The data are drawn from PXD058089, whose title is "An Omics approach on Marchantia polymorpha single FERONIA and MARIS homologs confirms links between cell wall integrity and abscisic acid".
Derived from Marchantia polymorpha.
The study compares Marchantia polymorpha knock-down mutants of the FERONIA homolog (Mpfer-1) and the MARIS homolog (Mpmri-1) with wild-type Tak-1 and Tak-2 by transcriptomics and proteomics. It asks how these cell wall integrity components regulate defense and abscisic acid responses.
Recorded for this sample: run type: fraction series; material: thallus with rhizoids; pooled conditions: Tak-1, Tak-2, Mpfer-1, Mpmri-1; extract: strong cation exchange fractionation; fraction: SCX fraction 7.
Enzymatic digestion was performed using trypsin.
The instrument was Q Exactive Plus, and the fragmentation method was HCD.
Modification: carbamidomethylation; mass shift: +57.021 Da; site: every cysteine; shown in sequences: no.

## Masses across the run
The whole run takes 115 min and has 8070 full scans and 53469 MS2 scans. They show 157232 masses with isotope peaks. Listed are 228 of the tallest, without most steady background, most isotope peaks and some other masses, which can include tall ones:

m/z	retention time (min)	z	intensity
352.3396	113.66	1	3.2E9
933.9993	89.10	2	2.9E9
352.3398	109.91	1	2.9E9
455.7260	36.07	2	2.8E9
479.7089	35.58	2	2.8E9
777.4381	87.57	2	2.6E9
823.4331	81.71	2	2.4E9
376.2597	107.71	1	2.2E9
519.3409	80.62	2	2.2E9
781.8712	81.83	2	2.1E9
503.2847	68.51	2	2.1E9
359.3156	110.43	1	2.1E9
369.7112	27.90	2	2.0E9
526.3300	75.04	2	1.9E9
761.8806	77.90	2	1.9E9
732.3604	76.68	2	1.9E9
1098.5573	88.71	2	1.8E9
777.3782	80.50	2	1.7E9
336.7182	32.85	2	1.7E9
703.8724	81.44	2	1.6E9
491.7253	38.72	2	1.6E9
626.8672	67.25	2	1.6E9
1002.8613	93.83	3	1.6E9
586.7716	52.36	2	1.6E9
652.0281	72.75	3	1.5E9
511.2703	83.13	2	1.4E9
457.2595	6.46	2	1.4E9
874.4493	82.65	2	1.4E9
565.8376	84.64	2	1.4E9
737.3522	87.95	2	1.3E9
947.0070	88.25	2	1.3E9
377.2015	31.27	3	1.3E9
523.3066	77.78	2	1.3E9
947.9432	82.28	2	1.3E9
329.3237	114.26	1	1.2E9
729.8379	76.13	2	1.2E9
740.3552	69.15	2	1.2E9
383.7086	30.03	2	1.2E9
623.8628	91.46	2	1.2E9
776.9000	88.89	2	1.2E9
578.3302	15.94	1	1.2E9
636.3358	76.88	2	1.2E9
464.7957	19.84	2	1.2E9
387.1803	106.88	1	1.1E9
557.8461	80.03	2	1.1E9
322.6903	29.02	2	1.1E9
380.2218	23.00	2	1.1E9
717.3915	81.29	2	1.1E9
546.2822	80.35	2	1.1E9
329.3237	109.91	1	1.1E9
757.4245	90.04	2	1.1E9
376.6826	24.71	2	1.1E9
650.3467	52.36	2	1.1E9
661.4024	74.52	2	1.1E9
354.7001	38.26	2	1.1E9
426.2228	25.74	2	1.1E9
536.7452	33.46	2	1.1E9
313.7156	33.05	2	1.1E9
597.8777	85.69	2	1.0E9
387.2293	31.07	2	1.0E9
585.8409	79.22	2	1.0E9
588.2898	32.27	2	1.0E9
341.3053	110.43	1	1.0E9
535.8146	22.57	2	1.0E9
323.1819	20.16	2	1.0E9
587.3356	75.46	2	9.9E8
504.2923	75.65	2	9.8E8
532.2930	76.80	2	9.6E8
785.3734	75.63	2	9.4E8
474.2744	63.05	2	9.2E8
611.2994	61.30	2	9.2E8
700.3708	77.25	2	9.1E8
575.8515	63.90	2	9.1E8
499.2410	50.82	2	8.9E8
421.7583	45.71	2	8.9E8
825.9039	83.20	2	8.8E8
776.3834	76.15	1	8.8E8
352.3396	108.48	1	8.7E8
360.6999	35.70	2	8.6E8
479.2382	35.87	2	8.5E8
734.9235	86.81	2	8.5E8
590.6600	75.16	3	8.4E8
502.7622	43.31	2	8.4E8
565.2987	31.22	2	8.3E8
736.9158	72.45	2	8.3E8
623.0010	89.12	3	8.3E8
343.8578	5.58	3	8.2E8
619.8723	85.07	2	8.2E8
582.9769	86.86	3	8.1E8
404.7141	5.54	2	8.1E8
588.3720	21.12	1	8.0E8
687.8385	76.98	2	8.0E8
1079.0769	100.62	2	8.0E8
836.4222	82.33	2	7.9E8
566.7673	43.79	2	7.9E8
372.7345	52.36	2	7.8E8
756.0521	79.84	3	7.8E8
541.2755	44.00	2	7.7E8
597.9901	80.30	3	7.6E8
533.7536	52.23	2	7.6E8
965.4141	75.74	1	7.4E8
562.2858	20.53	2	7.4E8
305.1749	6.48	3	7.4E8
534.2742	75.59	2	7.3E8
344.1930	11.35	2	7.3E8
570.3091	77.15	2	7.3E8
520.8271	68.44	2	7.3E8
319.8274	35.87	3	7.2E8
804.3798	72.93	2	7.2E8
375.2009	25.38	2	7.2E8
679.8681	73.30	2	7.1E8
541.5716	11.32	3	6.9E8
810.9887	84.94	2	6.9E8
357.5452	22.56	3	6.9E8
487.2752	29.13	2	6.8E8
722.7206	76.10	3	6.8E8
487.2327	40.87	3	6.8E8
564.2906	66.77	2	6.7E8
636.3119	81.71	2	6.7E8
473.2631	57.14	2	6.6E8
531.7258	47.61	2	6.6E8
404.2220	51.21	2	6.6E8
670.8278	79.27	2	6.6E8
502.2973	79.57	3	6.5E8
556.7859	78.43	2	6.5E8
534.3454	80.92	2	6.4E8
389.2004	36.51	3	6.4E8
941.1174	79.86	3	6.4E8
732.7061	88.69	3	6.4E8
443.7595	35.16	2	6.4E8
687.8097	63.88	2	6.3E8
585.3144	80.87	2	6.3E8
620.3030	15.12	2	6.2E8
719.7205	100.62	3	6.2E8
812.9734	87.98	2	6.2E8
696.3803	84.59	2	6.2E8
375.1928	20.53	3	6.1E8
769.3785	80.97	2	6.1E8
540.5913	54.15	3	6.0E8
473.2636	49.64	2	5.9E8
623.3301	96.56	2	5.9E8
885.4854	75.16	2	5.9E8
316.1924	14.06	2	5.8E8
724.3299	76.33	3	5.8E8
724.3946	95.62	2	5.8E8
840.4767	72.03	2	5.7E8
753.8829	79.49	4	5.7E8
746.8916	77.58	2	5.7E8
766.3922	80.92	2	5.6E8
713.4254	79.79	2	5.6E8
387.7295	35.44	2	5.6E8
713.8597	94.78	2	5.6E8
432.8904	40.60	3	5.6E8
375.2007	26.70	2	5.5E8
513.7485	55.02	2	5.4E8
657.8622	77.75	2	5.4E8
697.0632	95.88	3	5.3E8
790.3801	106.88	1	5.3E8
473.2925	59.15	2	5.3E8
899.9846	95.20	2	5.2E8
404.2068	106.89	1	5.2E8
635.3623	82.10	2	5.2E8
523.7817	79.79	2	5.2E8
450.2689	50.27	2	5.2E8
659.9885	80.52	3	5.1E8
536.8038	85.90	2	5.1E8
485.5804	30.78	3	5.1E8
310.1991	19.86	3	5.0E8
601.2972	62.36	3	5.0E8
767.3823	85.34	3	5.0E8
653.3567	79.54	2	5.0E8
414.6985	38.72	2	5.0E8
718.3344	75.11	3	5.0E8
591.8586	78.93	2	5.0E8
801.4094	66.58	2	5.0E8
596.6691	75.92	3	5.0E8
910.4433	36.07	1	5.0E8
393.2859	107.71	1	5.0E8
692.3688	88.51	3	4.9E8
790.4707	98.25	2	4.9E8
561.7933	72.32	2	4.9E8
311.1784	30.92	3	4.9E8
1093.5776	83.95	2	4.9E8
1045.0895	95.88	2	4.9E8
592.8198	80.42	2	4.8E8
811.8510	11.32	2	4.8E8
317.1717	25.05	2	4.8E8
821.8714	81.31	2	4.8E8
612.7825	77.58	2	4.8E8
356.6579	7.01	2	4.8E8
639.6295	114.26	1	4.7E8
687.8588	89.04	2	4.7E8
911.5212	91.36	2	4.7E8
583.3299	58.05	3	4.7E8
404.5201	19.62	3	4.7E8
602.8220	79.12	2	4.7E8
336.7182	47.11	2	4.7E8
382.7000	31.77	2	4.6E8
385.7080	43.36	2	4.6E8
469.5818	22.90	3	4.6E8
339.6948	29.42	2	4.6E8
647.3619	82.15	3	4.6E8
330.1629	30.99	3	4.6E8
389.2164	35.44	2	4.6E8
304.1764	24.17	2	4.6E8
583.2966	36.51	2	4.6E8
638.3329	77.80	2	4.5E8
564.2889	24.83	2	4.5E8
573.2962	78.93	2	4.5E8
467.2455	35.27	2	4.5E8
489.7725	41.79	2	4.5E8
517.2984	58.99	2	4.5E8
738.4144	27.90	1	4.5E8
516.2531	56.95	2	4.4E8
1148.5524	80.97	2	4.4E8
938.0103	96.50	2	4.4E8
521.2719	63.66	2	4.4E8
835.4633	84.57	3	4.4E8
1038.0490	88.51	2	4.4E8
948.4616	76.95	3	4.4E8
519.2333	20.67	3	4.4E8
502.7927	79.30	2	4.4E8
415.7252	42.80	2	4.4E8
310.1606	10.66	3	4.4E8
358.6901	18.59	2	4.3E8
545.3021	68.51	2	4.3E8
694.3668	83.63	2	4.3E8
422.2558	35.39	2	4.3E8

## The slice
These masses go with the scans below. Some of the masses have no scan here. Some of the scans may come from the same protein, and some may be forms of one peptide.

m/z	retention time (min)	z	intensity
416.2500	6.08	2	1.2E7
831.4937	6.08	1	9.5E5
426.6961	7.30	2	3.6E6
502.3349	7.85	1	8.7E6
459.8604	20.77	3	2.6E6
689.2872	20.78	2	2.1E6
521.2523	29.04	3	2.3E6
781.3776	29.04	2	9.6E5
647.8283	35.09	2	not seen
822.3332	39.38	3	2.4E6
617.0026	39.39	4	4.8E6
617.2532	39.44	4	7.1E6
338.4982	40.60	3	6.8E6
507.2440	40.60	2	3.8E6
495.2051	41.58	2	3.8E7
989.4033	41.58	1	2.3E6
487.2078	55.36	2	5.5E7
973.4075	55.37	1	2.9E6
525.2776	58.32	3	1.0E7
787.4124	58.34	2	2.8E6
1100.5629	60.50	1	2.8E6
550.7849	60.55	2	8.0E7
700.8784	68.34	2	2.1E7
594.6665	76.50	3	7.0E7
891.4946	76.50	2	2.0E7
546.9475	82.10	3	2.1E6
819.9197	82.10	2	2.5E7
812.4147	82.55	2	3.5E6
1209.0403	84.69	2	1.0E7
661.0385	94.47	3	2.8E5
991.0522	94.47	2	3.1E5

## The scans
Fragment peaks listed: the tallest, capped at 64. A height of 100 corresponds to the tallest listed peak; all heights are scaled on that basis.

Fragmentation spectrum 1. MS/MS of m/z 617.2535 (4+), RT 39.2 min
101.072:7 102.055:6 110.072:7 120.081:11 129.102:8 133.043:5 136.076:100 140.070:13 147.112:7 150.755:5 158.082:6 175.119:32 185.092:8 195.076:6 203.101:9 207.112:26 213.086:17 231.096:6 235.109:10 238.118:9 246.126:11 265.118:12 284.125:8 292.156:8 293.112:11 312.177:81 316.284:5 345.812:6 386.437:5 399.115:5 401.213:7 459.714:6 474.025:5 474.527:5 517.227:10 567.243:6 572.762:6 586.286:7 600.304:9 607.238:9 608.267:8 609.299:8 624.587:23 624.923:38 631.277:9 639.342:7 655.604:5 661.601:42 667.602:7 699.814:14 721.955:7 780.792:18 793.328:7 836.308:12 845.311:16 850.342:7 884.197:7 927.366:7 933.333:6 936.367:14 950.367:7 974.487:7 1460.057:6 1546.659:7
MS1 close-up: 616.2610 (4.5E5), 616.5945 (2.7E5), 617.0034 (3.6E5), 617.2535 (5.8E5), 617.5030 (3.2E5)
Peak labels:
y1 +R: 175.119
y2 +H: 312.177
y4++ +RD: 292.156
y7++ +GYD: 459.714
y8++ +D: 517.227
y10++ +ID: 631.277
y11++ +H: 699.814
y14++ +DAD: 850.342
y14+++: 567.243
y16++ +GD: 936.367
y16+++: 624.587
y17+++ +E: 667.602
y18+++ +Y: 721.955
b2 +ET: 231.096
y16-H2O++: 927.366
b2-H2O: 213.086
b3-H2O: 284.125
a1: 102.055
a2: 203.101
int AY-CO: 207.112
int AY: 235.109
int YE-CO: 265.118
int YE: 293.112
immonium H: 110.072
immonium Y: 136.076
y16+++ isotope: 624.923
Call: ETAYEGDDADHIDDGYDRDHR selected as M+1
Confidence: very high

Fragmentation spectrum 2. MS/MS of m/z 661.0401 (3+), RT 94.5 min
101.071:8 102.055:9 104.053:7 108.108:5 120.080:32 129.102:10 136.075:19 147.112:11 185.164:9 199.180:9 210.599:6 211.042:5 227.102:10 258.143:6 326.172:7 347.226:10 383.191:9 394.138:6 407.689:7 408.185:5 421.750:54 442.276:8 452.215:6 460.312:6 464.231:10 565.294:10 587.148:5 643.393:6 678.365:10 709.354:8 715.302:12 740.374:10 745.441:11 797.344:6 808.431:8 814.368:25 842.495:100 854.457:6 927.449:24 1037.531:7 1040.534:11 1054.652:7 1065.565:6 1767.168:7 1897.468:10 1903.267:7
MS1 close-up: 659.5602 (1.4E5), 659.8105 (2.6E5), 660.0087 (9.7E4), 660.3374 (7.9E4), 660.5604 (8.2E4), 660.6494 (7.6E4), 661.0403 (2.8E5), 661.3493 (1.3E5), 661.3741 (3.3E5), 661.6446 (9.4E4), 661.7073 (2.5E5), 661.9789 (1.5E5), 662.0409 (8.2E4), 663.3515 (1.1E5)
Peak labels:
y1 +K: 147.112
y3 +SI: 347.226
y4 +I: 460.312
y7 +GDI: 745.441
y8 +P: 842.495
y8++: 421.750
y10 +LV: 1054.652
b6: 715.302
b7 +V: 814.368
b8 +I: 927.449
b9 +L: 1040.534
y1-H2O: 129.102
b7-NH3: 797.344
int PGDI: 383.191
immonium Q: 101.071
immonium E: 102.055
Call: WAEQEAVILVPGDIISIK
Confidence: very high

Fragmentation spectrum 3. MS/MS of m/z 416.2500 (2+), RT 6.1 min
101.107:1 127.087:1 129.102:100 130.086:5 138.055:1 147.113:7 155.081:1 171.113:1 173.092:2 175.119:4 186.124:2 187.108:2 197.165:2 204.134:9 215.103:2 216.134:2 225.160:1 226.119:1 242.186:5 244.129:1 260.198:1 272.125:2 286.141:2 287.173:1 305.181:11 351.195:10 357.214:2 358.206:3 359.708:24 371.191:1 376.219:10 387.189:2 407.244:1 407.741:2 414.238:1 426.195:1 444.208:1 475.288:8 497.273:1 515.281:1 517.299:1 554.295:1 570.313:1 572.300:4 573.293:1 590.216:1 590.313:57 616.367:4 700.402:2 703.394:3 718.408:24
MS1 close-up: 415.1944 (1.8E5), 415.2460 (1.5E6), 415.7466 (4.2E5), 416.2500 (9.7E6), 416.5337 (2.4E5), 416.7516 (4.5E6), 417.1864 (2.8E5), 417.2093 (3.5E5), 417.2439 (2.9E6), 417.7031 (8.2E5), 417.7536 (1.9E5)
Peak labels:
y1 +K: 147.113
y2 +G: 204.134
y3 +T: 305.181
y4 +A: 376.219
y5 +V: 475.288
y6 +D: 590.313
y7 +K: 718.408
y7++: 359.708
b2 +IK: 242.186
b3 +D: 357.214
y1-H2O: 129.102
y1-NH3: 130.086
y2-H2O: 186.124
y2-NH3: 187.108
y3-H2O: 287.173
y4-H2O: 358.206
y6-H2O: 572.300
y7-H2O: 700.402
y7-NH3++: 351.195
b2-NH3: 225.160
precursor-H2O++: 407.244
precursor-NH3++: 407.741
int AT-H2O: 155.081
int VA: 171.113
int AT: 173.092
int DV: 215.103
int KD-CO: 216.134
int KD: 244.129
int DVA: 286.141
int DVAT: 387.189
int KDVA: 414.238
immonium K: 101.107
Call: IKDVATGK
Confidence: very high

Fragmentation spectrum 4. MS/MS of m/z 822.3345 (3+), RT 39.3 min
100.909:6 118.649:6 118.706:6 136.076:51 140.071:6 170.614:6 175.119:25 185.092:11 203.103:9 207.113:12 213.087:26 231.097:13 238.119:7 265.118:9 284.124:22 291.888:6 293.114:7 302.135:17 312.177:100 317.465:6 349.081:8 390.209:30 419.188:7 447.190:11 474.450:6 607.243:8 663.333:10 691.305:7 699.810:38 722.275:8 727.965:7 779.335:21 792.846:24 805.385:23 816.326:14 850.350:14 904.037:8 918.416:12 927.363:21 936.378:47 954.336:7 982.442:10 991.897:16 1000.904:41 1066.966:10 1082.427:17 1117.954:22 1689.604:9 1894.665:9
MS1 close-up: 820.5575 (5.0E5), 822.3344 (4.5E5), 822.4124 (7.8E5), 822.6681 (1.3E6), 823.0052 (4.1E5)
Peak labels:
y1 +R: 175.119
y2 +H: 312.177
y7: 918.416
y11++: 699.810
y13++ +AD: 792.846
y14++ +D: 850.350
y16++ +GD: 936.378
y17++ +E: 1000.904
y18++ +Y: 1082.427
y19++ +A: 1117.954
b2 +ET: 231.097
b3 +A: 302.135
y11-NH3++: 691.305
y16-H2O++: 927.363
y17-H2O++: 991.897
b2-H2O: 213.087
b3-H2O: 284.124
b4-H2O: 447.190
a2: 203.103
precursor-H2O+++: 816.326
int YE-CO: 265.118
int YE: 293.114
immonium Y: 136.076
Call: ETAYEGDDADHIDDGYDRDHR
Confidence: very high

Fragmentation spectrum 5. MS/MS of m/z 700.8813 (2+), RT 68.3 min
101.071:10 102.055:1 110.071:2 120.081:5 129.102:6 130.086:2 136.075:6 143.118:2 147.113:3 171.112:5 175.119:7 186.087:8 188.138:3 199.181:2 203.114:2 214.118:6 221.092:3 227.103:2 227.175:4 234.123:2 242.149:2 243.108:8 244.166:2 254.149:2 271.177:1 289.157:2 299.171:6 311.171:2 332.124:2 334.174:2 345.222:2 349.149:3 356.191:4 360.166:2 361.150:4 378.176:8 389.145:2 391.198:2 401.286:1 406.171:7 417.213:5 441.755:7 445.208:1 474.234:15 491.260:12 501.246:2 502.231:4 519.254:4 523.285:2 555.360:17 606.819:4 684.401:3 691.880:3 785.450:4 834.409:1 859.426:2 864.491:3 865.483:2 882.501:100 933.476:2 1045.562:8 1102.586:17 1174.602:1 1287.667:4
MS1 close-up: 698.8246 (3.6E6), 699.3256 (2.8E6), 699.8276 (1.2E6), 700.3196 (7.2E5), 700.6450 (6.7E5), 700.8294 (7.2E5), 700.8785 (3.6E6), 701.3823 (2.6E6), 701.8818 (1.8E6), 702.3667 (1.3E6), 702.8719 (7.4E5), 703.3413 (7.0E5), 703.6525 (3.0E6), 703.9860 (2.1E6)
Peak labels:
y1 +R: 175.119
y3 +GL: 345.222
y5 +PI: 555.360
y6 +E: 684.401
y7 +T: 785.450
y8 +P: 882.501
y8++: 441.755
y9 +Y: 1045.562
y9++: 523.285
y10 +G: 1102.586
y12 +GQ: 1287.667
b2 +IG: 171.112
b3 +Q: 299.171
b4 +G: 356.191
b5 +Y: 519.254
y8-H2O: 864.491
y8-NH3: 865.483
y11-H2O++: 606.819
b5-H2O: 501.246
b5-NH3: 502.231
a2: 143.118
a3: 271.177
a5: 491.260
int GQ: 186.087
int GY: 221.092
int EP: 227.103
int GQG: 243.108
int QGY: 349.149
int GQGY: 406.171
immonium Q: 101.071
immonium E: 102.055
immonium Y: 136.075
Call: IGQGYPTEPIGLR
Confidence: very high

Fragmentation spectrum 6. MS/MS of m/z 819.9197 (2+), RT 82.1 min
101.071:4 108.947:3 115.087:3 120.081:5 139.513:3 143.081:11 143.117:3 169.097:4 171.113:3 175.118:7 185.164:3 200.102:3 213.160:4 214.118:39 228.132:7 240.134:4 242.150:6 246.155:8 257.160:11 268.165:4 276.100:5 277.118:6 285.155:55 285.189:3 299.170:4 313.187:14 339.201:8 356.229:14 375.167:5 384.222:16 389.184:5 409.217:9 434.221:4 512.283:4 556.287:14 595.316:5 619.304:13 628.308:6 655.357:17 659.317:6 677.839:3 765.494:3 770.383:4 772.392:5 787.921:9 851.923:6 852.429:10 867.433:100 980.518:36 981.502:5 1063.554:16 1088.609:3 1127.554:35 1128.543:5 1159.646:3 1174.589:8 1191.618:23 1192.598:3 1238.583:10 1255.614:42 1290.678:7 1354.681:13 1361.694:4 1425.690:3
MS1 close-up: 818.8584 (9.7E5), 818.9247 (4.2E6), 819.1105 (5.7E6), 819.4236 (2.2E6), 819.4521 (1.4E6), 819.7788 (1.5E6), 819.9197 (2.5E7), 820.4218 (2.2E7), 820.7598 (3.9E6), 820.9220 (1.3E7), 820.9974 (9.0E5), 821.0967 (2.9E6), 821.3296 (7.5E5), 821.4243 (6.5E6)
Peak labels:
y1 +R: 175.118
y2 +A: 246.155
y3 +Y: 409.217
y4 +F: 556.287
y5 +V: 655.357
y6 +D: 770.383
y7 +P: 867.433
y7++: 434.221
y8 +L: 980.518
y9 +M(+15.99): 1127.554
y10 +Q: 1255.614
y10++: 628.308
y11 +V: 1354.681
y11++: 677.839
b2 +AA: 143.081
b3 +A: 214.118
b4 +A: 285.155
b5 +V: 384.222
b6 +Q: 512.283
b7 +M(+15.99): 659.317
y9-CH4SO: 1063.554
y10-CH4SO: 1191.618
y10-NH3: 1238.583
y10-H2O++: 619.304
y11-CH4SO: 1290.678
b7-CH4SO: 595.316
b9-NH3: 852.429
a2: 115.087
a4: 257.160
a5: 356.229
precursor-CH4SO++: 787.921
int AV-CO: 143.117
int AV: 171.113
int VQ: 228.132
int AAV: 242.150
int QM(+15.99): 276.100
int AVQ: 299.170
int AAAV: 313.187
int VQM(+15.99): 375.167
int QM(+15.99)L: 389.184
immonium Q: 101.071
immonium F: 120.081
Call: AAAAVQM(+15.99)LPDVFYAR
Confidence: very high

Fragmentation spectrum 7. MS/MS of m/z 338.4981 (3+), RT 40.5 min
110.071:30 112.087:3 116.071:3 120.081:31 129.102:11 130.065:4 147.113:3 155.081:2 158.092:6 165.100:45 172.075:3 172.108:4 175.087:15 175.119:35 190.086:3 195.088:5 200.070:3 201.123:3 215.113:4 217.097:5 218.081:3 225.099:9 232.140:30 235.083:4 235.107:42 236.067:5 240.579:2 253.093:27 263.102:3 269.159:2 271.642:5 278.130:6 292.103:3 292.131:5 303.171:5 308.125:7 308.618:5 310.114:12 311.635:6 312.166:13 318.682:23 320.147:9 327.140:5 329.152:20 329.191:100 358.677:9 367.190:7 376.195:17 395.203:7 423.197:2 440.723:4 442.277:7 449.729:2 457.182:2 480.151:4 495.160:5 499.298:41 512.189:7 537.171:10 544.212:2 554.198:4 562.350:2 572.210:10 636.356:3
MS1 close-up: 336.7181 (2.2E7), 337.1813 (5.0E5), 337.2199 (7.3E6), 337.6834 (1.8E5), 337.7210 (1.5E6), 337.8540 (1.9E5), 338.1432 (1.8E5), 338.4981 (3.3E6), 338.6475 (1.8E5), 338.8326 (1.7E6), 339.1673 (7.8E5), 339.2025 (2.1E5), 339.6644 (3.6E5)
Peak labels:
y1 +R: 175.119
y2 +G: 232.140
y3 +P: 329.191
y3++: 165.100
y4 +L: 442.277
y5 +G: 499.298
y6 +H: 636.356
y6++: 318.682
y7++ +D: 376.195
y8++ +F: 449.729
b2 +DF: 263.102
b5 +DHG: 572.210
y1-NH3: 158.092
y2-NH3: 215.113
y3-NH3: 312.166
y7-H2O++: 367.190
y8-H2O++: 440.723
b5-H2O: 554.198
a2: 235.107
a5: 544.212
int PG: 155.081
int HG: 195.088
int DH-CO: 225.099
int DH: 253.093
int DHG: 310.114
int DHGL: 423.197
int FDHG: 457.182
immonium H: 110.071
immonium R-NH3: 112.087
immonium F: 120.081
Call: DFDHGLPGR
Confidence: very high

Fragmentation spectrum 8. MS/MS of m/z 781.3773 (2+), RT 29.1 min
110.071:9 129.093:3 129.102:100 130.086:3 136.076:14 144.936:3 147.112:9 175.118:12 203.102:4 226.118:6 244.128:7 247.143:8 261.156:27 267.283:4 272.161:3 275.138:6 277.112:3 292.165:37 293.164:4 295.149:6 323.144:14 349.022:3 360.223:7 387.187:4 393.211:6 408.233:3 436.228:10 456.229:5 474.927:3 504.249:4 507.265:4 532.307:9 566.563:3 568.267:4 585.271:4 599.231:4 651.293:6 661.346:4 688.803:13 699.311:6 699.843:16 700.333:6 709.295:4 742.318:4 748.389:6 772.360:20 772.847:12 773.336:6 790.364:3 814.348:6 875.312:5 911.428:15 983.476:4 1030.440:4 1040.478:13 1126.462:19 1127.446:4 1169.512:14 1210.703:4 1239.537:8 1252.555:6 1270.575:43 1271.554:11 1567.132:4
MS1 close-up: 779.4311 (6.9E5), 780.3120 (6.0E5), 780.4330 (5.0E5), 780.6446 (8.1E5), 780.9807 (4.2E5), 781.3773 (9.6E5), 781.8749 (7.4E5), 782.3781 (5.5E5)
Peak labels:
y1 +K: 147.112
y2 +N: 261.156
y3 +V: 360.223
y5 +TA: 532.307
y6 +E: 661.346
y7 +S: 748.389
y8++ +Y: 456.229
y9 +E: 1040.478
y10 +E: 1169.512
y10++: 585.271
y11 +T: 1270.575
y12++ +K: 699.843
b2 +YK: 292.165
b3 +T: 393.211
b5 +EE: 651.293
b6 +Y: 814.348
b8 +SE: 1030.440
y1-H2O: 129.102
y1-NH3: 130.086
y2-NH3: 244.128
y11-H2O: 1252.555
b2-NH3: 275.138
b4-H2O: 504.249
b12-H2O++: 699.311
precursor-H2O++: 772.360
precursor-NH3++: 772.847
int TAV: 272.161
immonium Y: 136.076
Call: YKTEEYSETAVNK
Confidence: high

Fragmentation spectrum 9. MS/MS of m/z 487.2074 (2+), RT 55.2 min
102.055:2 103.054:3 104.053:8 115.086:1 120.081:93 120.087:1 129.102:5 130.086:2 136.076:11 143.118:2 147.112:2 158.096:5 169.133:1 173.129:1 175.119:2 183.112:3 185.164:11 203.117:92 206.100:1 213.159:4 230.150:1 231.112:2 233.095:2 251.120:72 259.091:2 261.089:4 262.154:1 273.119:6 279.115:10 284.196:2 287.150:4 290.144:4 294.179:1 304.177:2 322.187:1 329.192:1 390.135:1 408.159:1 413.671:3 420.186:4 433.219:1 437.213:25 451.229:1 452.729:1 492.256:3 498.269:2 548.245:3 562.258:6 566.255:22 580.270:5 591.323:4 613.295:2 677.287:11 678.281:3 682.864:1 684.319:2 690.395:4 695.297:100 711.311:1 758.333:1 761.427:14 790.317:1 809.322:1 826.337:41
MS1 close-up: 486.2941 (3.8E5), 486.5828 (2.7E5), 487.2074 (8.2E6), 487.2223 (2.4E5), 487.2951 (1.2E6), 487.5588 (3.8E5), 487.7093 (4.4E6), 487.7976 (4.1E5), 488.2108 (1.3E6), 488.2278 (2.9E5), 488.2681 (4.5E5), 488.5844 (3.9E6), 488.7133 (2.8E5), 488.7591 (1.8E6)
Peak labels:
y2 +RD: 290.144
y3 +F: 437.213
y4 +E: 566.255
y5 +E: 695.297
y6 +M: 826.337
y6++: 413.671
b2 +FM: 279.115
b3 +E: 408.159
y2-NH3: 273.119
y3-NH3: 420.186
y4-H2O: 548.245
y5-H2O: 677.287
a2: 251.120
int ME-CO: 233.095
int EE: 259.091
int ME: 261.089
int FR: 304.177
int EFR: 433.219
int EEFR: 562.258
immonium E: 102.055
immonium M: 104.053
immonium F: 120.081
Call: FMEEFRD
Confidence: very high

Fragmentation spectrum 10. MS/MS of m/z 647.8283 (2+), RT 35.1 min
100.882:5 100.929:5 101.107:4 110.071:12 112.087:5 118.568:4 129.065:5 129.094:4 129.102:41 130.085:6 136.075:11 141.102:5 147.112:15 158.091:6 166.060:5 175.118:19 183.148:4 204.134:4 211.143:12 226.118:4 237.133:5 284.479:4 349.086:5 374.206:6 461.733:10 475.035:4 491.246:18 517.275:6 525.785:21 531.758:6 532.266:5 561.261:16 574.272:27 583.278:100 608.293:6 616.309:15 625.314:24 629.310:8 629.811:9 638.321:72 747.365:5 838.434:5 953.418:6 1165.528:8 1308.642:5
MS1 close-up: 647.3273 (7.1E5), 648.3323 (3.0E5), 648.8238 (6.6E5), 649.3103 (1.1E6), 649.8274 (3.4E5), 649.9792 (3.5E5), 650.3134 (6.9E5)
Peak labels: nothing assigned
Call: not identified

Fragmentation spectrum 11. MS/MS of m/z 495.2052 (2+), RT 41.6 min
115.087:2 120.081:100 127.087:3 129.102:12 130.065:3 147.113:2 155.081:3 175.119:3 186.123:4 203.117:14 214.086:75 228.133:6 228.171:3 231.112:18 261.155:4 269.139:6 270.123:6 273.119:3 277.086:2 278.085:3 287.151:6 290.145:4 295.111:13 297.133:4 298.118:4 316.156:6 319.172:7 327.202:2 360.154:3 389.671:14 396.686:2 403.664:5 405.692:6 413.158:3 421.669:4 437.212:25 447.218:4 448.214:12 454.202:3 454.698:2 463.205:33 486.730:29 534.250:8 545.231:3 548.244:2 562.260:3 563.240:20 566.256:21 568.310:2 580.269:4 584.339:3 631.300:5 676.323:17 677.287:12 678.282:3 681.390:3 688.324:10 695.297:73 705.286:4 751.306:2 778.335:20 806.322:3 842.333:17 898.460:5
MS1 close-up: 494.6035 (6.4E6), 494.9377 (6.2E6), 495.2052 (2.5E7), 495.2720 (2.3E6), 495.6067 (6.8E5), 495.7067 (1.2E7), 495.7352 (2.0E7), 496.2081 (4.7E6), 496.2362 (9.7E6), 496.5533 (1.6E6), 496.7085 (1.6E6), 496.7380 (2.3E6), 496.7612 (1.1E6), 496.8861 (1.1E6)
Relative to scan 9, this peptide measures about 16.00 Da heavier. Shared peaks include scan 9's y2, y3, y4 and y5. Shifted by that mass, divided by the ion's charge: scan 9's b2 to 295.111, y6 to 842.333, y6++ to 421.669.
Peak labels:
y2 +RD: 290.145
y3 +F: 437.212
y4 +E: 566.256
y5 +E: 695.297
y6 +M(+15.99): 842.333
y6++: 421.669
b2 +FM(+15.99): 295.111
y2-NH3: 273.119
y4-H2O: 548.244
y5-H2O: 677.287
y6-CH4SO: 778.335
y6-CH4SO++: 389.671
y6-NH3++: 413.158
b2-CH4SO: 231.112
b3-CH4SO: 360.154
precursor-CH4SO++: 463.205
int EEFR: 562.260
immonium F: 120.081
Call: FM(+15.99)EEFRD
Confidence: very high
Likely also present: QWLDEGSR (2+, m/z 495.74): y1 175.119, y3 319.172, y4 448.214, y5 563.240, y6 676.323

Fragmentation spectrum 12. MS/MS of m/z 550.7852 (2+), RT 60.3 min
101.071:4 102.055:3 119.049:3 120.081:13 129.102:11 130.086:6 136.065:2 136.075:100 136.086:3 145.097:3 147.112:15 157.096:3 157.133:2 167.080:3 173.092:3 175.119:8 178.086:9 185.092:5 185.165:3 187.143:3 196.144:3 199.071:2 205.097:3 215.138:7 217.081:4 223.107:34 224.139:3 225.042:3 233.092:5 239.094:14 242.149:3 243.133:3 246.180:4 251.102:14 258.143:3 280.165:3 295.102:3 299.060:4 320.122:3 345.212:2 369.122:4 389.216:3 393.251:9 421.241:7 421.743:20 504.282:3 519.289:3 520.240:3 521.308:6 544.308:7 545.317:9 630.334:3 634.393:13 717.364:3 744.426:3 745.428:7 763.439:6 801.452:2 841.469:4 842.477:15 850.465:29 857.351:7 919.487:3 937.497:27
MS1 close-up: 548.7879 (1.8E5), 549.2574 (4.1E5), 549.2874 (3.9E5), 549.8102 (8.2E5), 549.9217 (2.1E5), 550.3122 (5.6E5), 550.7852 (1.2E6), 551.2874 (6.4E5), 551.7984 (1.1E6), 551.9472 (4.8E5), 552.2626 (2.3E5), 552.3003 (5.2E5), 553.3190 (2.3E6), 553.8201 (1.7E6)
Peak labels:
y1 +K: 147.112
y2 +V: 246.180
y3 +F: 393.251
y4 +Q: 521.308
y5 +L: 634.393
y6 +E: 763.439
y7 +S: 850.465
y8 +S: 937.497
b2 +YS: 251.102
y1-H2O: 129.102
y1-NH3: 130.086
y4-NH3: 504.282
y6-H2O: 745.428
y8-H2O: 919.487
b2-H2O: 233.092
b3-H2O: 320.122
a2: 223.107
int SE-H2O: 199.071
int EL-CO: 215.138
int SE: 217.081
int LQ: 242.149
int EL: 243.133
int LQF: 389.216
immonium Q: 101.071
immonium E: 102.055
immonium F: 120.081
immonium Y: 136.075
Call: YSSELQFVK
Confidence: very high

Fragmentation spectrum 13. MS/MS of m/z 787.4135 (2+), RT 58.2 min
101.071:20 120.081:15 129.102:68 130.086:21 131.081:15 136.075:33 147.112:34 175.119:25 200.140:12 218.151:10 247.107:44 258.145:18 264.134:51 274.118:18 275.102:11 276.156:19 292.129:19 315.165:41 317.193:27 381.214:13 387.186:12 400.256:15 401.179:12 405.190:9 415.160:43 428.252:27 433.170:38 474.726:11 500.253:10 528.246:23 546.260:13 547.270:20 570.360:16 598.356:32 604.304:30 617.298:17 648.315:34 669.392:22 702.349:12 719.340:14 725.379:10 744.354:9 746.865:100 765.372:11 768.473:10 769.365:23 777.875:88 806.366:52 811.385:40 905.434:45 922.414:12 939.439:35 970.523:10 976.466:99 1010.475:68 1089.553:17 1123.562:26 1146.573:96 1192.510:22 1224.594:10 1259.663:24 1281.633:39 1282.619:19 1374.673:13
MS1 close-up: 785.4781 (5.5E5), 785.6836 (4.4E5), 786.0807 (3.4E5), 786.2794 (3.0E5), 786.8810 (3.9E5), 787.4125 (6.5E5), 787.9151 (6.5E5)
Peak labels:
y1 +R: 175.119
y3 +AA: 317.193
y6 +ATD: 604.304
y7 +D: 719.340
y8 +S: 806.366
y9 +V: 905.434
y10 +A: 976.466
y11 +I: 1089.553
y12 +G: 1146.573
y13 +I: 1259.663
y14 +D: 1374.673
b2 +KA: 200.140
b3 +D: 315.165
b4 +I: 428.252
b6 +GI: 598.356
b7 +A: 669.392
b8 +V: 768.473
b10 +SD: 970.523
a4: 400.256
a6: 570.360
int AVS: 258.145
Call: KADIGIAVSDATDAAR
Confidence: very high
Likely also present: QYGTLAQYTAAEEK (2+, m/z 786.88): y1 147.112, y2 276.156, b2 292.129, y5 547.270, y7 811.385, y8 939.439, y9 1010.475, y10 1123.562, y12 1281.633

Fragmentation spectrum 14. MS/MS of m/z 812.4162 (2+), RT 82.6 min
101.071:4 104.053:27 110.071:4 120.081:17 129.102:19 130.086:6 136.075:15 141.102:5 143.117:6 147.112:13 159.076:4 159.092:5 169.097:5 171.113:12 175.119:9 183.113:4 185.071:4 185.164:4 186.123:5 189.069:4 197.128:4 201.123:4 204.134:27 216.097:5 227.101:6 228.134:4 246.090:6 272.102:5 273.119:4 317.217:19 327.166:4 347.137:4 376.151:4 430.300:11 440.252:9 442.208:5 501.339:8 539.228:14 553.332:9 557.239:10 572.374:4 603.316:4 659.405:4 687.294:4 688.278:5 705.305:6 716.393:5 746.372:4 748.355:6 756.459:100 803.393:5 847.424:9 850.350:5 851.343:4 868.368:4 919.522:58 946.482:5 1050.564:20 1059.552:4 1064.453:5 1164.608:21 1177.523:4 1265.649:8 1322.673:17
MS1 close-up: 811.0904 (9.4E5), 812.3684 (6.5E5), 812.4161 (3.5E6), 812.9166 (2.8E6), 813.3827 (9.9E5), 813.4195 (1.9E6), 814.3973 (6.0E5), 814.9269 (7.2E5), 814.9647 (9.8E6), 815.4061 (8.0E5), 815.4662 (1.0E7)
Peak labels:
y1 +K: 147.112
y2 +G: 204.134
y3 +L: 317.217
y4 +L: 430.300
y5 +A: 501.339
y6 +A: 572.374
y7 +S: 659.405
y8 +P: 756.459
y9 +Y: 919.522
y10 +M: 1050.564
y11 +N: 1164.608
y12 +T: 1265.649
y13 +G: 1322.673
b2 +LG: 171.113
b7: 705.305
b8 +Y: 868.368
y1-H2O: 129.102
y1-NH3: 130.086
y2-H2O: 186.123
b5-H2O: 442.208
b6-NH3: 557.239
b7-H2O: 687.294
b7-NH3: 688.278
b8-H2O: 850.350
b8-NH3: 851.343
a2: 143.117
int GT: 159.076
int GM: 189.069
int TN: 216.097
int NM: 246.090
int GTN: 273.119
int PSAA: 327.166
int TNM: 347.137
int PSAAL: 440.252
int PSAALL: 553.332
immonium M: 104.053
immonium Y: 136.075
Call: LGMGTNMYPSAALLGK
Confidence: very high

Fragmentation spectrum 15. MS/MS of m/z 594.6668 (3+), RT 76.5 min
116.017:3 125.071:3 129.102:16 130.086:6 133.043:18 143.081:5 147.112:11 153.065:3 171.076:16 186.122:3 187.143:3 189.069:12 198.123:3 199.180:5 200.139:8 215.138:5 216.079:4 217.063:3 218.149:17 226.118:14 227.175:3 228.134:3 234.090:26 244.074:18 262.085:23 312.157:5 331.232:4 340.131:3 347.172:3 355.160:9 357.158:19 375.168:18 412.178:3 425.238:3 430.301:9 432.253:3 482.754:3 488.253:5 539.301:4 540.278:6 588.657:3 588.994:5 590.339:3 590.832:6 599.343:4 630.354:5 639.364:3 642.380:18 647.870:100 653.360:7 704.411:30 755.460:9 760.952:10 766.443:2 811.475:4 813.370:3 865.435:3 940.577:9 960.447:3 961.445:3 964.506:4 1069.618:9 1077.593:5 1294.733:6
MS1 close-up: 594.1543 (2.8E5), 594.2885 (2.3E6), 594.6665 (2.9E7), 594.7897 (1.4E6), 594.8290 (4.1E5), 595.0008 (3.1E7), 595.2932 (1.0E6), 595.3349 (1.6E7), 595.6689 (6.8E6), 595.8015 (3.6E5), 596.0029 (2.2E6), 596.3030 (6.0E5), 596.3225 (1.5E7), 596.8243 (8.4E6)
Peak labels:
y1 +K: 147.112
y2 +A: 218.149
y3 +I: 331.232
y4 +V: 430.301
y6 +PD: 642.380
y7 +L: 755.460
y9 +GK: 940.577
y10 +E: 1069.618
y11++ +Q: 599.343
y12 +P: 1294.733
y12++: 647.870
y13++ +L: 704.411
y14++ +I: 760.952
y15++ +T: 811.475
b2 +CT: 262.085
b3 +I: 375.168
b4 +L: 488.253
y1-H2O: 129.102
y1-NH3: 130.086
y2-H2O: 200.139
y11-H2O++: 590.339
y11-NH3++: 590.832
b2-H2O: 244.074
b3-H2O: 357.158
a1: 133.043
a2: 234.090
a3: 347.172
precursor-H2O+++: 588.657
precursor-NH3+++: 588.994
int GK: 186.122
int TI-CO: 187.143
int PQ-CO: 198.123
int IL-CO: 199.180
int TI: 215.138
int PQ: 226.118
int IL: 227.175
int PQE: 355.160
int PQEG: 412.178
int LPDV: 425.238
int PQEGK: 540.278
int PQEGKL: 653.360
Call: CTILPQEGKLPDVIAK
Confidence: very high

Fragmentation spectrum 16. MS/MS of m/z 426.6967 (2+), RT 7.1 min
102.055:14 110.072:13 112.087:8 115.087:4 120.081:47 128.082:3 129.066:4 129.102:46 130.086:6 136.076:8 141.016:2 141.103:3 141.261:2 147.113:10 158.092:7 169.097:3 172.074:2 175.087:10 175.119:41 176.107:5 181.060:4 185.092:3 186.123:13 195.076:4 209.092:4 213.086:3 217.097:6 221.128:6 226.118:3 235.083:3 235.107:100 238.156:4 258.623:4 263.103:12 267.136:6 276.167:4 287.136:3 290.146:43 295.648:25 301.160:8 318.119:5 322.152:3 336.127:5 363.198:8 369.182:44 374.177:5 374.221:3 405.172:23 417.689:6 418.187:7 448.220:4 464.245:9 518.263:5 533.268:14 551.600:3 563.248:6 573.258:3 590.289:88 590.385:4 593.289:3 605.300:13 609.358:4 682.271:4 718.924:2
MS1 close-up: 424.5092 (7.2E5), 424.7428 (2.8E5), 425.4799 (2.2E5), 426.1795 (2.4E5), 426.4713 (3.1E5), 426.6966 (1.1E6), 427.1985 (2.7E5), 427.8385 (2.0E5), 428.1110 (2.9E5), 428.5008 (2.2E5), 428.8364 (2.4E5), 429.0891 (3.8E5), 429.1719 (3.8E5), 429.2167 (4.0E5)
Peak labels:
y1 +R: 175.119
y2 +D: 290.146
y3 +D: 405.172
y4 +K: 533.268
y4++: 267.136
y5 +G: 590.289
y5++: 295.648
y6++ +F: 369.182
b2 +DF: 263.103
b4 +GK: 448.220
b5 +D: 563.248
y1-NH3: 158.092
y4-NH3++: 258.623
y5-NH3: 573.258
y5-NH3++: 287.136
a2: 235.107
precursor-H2O++: 417.689
precursor-NH3++: 418.187
int GK: 186.123
immonium R-NH3: 112.087
immonium F: 120.081
Call: DFGKDDR
Confidence: very high

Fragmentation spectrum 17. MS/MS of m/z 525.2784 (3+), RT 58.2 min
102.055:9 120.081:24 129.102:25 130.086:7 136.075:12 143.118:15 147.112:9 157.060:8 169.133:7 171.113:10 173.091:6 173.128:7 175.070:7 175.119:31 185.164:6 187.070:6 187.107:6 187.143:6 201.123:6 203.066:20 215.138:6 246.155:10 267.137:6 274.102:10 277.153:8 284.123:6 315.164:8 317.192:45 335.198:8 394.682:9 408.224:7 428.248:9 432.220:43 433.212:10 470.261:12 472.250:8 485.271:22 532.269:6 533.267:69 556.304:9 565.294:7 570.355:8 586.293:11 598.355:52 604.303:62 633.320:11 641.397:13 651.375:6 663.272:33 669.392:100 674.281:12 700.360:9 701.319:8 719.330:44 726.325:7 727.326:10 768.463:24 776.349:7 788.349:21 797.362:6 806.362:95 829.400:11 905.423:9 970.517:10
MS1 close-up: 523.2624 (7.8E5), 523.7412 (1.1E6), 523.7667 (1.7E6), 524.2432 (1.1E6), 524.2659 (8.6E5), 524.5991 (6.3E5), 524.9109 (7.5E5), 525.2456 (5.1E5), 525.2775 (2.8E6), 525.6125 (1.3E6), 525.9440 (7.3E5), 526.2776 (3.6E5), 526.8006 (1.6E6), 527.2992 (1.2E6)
Same neutral mass as scan 13, in a different charge state and at about the same time. Shared peaks include that scan's b8, b10, y1, y3, y6, y7, y8 and y9.
Peak labels:
y1 +R: 175.119
y2 +A: 246.155
y3 +A: 317.192
y4 +D: 432.220
y5 +T: 533.267
y5++: 267.137
y6 +A: 604.303
y7 +D: 719.330
y8 +S: 806.362
y9 +V: 905.423
b3 +KAD: 315.164
b4 +I: 428.248
b5 +G: 485.271
b6 +I: 598.355
b7 +A: 669.392
b7++: 335.198
b8 +V: 768.463
b10 +SD: 970.517
b15++: 700.360
y6-H2O: 586.293
y7-H2O: 701.319
y8-H2O: 788.349
y8-H2O++: 394.682
b7-H2O: 651.375
a6: 570.355
a7: 641.397
int IG-CO: 143.118
int IG: 171.113
int AT: 173.091
int SD-CO: 175.070
int AD: 187.070
int VS: 187.107
int SD: 203.066
int SDA: 274.102
Call: KADIGIAVSDATDAAR
Confidence: very high

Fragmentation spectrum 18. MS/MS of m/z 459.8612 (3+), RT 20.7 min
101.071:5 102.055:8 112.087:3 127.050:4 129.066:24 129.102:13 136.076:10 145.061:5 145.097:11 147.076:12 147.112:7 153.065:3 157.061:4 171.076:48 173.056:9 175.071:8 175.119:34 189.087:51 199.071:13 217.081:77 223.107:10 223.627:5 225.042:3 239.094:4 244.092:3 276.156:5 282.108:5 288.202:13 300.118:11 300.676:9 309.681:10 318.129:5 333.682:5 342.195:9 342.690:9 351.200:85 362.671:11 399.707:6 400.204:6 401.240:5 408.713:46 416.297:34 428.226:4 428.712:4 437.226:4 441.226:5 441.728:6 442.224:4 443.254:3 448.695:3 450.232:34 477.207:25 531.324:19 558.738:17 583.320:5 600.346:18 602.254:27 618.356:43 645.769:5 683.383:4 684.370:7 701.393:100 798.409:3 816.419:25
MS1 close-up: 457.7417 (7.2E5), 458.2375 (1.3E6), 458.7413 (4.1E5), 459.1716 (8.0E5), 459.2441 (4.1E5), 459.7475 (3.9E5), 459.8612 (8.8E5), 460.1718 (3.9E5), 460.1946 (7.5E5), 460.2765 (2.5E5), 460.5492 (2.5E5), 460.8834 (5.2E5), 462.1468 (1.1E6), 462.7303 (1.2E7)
Peak labels:
y1 +R: 175.119
y3++ +RD: 223.627
y5++ +YD: 362.671
y7++ +GD: 448.695
y8++ +G: 477.207
y9++ +Y: 558.738
y10++ +S: 602.254
y11++ +S: 645.769
b2 +SS: 175.071
b2-H2O: 157.061
b3-H2O: 244.092
a2: 147.076
immonium R-NH3: 112.087
immonium Y: 136.076
Call: SSSYGGDYDRDR
Confidence: very high

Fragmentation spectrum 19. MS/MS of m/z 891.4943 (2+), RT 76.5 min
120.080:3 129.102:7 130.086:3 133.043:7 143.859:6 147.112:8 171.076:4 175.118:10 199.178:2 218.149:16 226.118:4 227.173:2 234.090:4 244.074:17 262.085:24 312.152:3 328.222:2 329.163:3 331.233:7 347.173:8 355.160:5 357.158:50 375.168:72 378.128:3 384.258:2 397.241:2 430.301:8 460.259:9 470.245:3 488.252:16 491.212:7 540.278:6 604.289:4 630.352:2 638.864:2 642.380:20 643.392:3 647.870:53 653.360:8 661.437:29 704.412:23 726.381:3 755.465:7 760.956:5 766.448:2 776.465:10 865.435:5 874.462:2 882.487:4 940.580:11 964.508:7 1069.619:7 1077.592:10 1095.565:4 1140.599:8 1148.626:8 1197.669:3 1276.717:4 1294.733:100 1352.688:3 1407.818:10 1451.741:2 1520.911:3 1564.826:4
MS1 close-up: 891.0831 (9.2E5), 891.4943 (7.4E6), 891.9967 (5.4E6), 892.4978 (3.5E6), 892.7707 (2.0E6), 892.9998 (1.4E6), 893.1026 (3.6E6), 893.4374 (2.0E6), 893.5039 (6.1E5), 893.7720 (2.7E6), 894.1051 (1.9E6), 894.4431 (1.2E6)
Same neutral mass as scan 15, at another charge and at about the same time. The peaks in common include scan 15's y6, y7, y9, y10, y12, y12++, y13++ and y14++.
Peak labels:
y1 +K: 147.112
y2 +A: 218.149
y3 +I: 331.233
y4 +V: 430.301
y6 +PD: 642.380
y7 +L: 755.465
y9 +GK: 940.580
y10 +E: 1069.619
y12 +PQ: 1294.733
y12++: 647.870
y13 +L: 1407.818
y13++: 704.412
y14 +I: 1520.911
y14++: 760.956
b2 +CT: 262.085
b3 +I: 375.168
b4 +L: 488.252
b10: 1140.599
b12 +PD: 1352.688
b13 +V: 1451.741
b13++: 726.381
b14 +I: 1564.826
y1-H2O: 129.102
y1-NH3: 130.086
y12-H2O: 1276.717
y12-H2O++: 638.864
b2-H2O: 244.074
b3-H2O: 357.158
b4-H2O: 470.245
a1: 133.043
a2: 234.090
a3: 347.173
a4: 460.259
precursor-H2O++: 882.487
int IL-CO: 199.178
int PQ: 226.118
int IL: 227.173
int PDV: 312.152
int TIL: 328.222
int PQE: 355.160
int PQEGK: 540.278
int PQEGKL: 653.360
Call: CTILPQEGKLPDVIAK
Confidence: very high

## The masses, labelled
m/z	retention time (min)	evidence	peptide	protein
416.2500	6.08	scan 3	IKDVATGK	Uncharacterized protein (A0AAF6BGK8)
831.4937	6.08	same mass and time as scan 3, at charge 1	IKDVATGK	Uncharacterized protein (A0AAF6BGK8)
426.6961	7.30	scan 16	DFGKDDR	Plasma membrane ATPase (A0AAF6AYG4)
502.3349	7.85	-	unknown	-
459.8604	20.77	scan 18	SSSYGGDYDRDR	RanBP2-type domain-containing protein (A0AAF6ARC2)
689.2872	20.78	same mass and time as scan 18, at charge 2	SSSYGGDYDRDR	RanBP2-type domain-containing protein (A0AAF6ARC2)
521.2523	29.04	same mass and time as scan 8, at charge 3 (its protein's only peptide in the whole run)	YKTEEYSETAVNK	Alkaline/neutral invertase (A0A176WL60) (rests on one peptide)
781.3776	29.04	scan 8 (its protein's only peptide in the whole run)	YKTEEYSETAVNK	Alkaline/neutral invertase (A0A176WL60) (rests on one peptide)
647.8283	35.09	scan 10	unknown	-
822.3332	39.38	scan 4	ETAYEGDDADHIDDGYDRDHR	RanBP2-type domain-containing protein (A0AAF6ARC2)
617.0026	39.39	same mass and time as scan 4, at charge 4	ETAYEGDDADHIDDGYDRDHR	RanBP2-type domain-containing protein (A0AAF6ARC2)
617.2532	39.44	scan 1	ETAYEGDDADHIDDGYDRDHR selected as M+1	RanBP2-type domain-containing protein (A0AAF6ARC2)
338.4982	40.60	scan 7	DFDHGLPGR	RanBP2-type domain-containing protein (A0AAF6ARC2)
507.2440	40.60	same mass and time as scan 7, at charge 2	DFDHGLPGR	RanBP2-type domain-containing protein (A0AAF6ARC2)
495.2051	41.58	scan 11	FM(+15.99)EEFRD	alanine transaminase (A0A176VX62)
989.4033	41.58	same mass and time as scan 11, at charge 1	FM(+15.99)EEFRD	alanine transaminase (A0A176VX62)
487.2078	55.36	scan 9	FMEEFRD	alanine transaminase (A0A176VX62)
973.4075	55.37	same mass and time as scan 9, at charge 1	FMEEFRD	alanine transaminase (A0A176VX62)
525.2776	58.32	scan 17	KADIGIAVSDATDAAR	Plasma membrane ATPase (A0AAF6AYG4)
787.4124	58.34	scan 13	KADIGIAVSDATDAAR	Plasma membrane ATPase (A0AAF6AYG4)
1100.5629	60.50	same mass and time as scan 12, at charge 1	YSSELQFVK	Uncharacterized protein (A0A176VK33)
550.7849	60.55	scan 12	YSSELQFVK	Uncharacterized protein (A0A176VK33)
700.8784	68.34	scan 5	IGQGYPTEPIGLR	Uncharacterized protein (A0AAF6BGK8)
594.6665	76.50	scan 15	CTILPQEGKLPDVIAK	alanine transaminase (A0A176VX62)
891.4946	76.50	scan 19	CTILPQEGKLPDVIAK	alanine transaminase (A0A176VX62)
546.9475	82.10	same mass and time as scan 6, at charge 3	AAAAVQM(+15.99)LPDVFYAR	alanine transaminase (A0A176VX62)
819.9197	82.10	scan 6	AAAAVQM(+15.99)LPDVFYAR	alanine transaminase (A0A176VX62)
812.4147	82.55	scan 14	LGMGTNMYPSAALLGK	Plasma membrane ATPase (A0AAF6AYG4)
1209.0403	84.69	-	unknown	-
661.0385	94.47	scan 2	WAEQEAVILVPGDIISIK	Plasma membrane ATPase (A0AAF6AYG4)
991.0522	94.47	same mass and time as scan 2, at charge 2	WAEQEAVILVPGDIISIK	Plasma membrane ATPase (A0AAF6AYG4)

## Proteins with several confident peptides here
- Scans 1, 4, 7 and 18: 3 peptides of RanBP2-type domain-containing protein (Mp_1g17820, A0AAF6ARC2). These scans cover residues 95-115, 224-235 and 397-405 of its 537 residues.
- Scans 2, 13, 14, 16 and 17: 4 peptides of Plasma membrane ATPase (Mp_3g07710, A0AAF6AYG4). These scans cover residues 140-157, 525-540, 598-613 and 865-871 of its 946 residues.
- Scans 3 and 5: 2 peptides of Uncharacterized protein (Mp_5g09410, A0AAF6BGK8). These scans cover residues 75-95 of its 148 residues.
- Scans 6, 9, 11, 15 and 19: 3 peptides of alanine transaminase (AXG93_4620s2190, A0A176VX62). These scans cover residues 461-475, 502-517 and 525-531 of its 531 residues.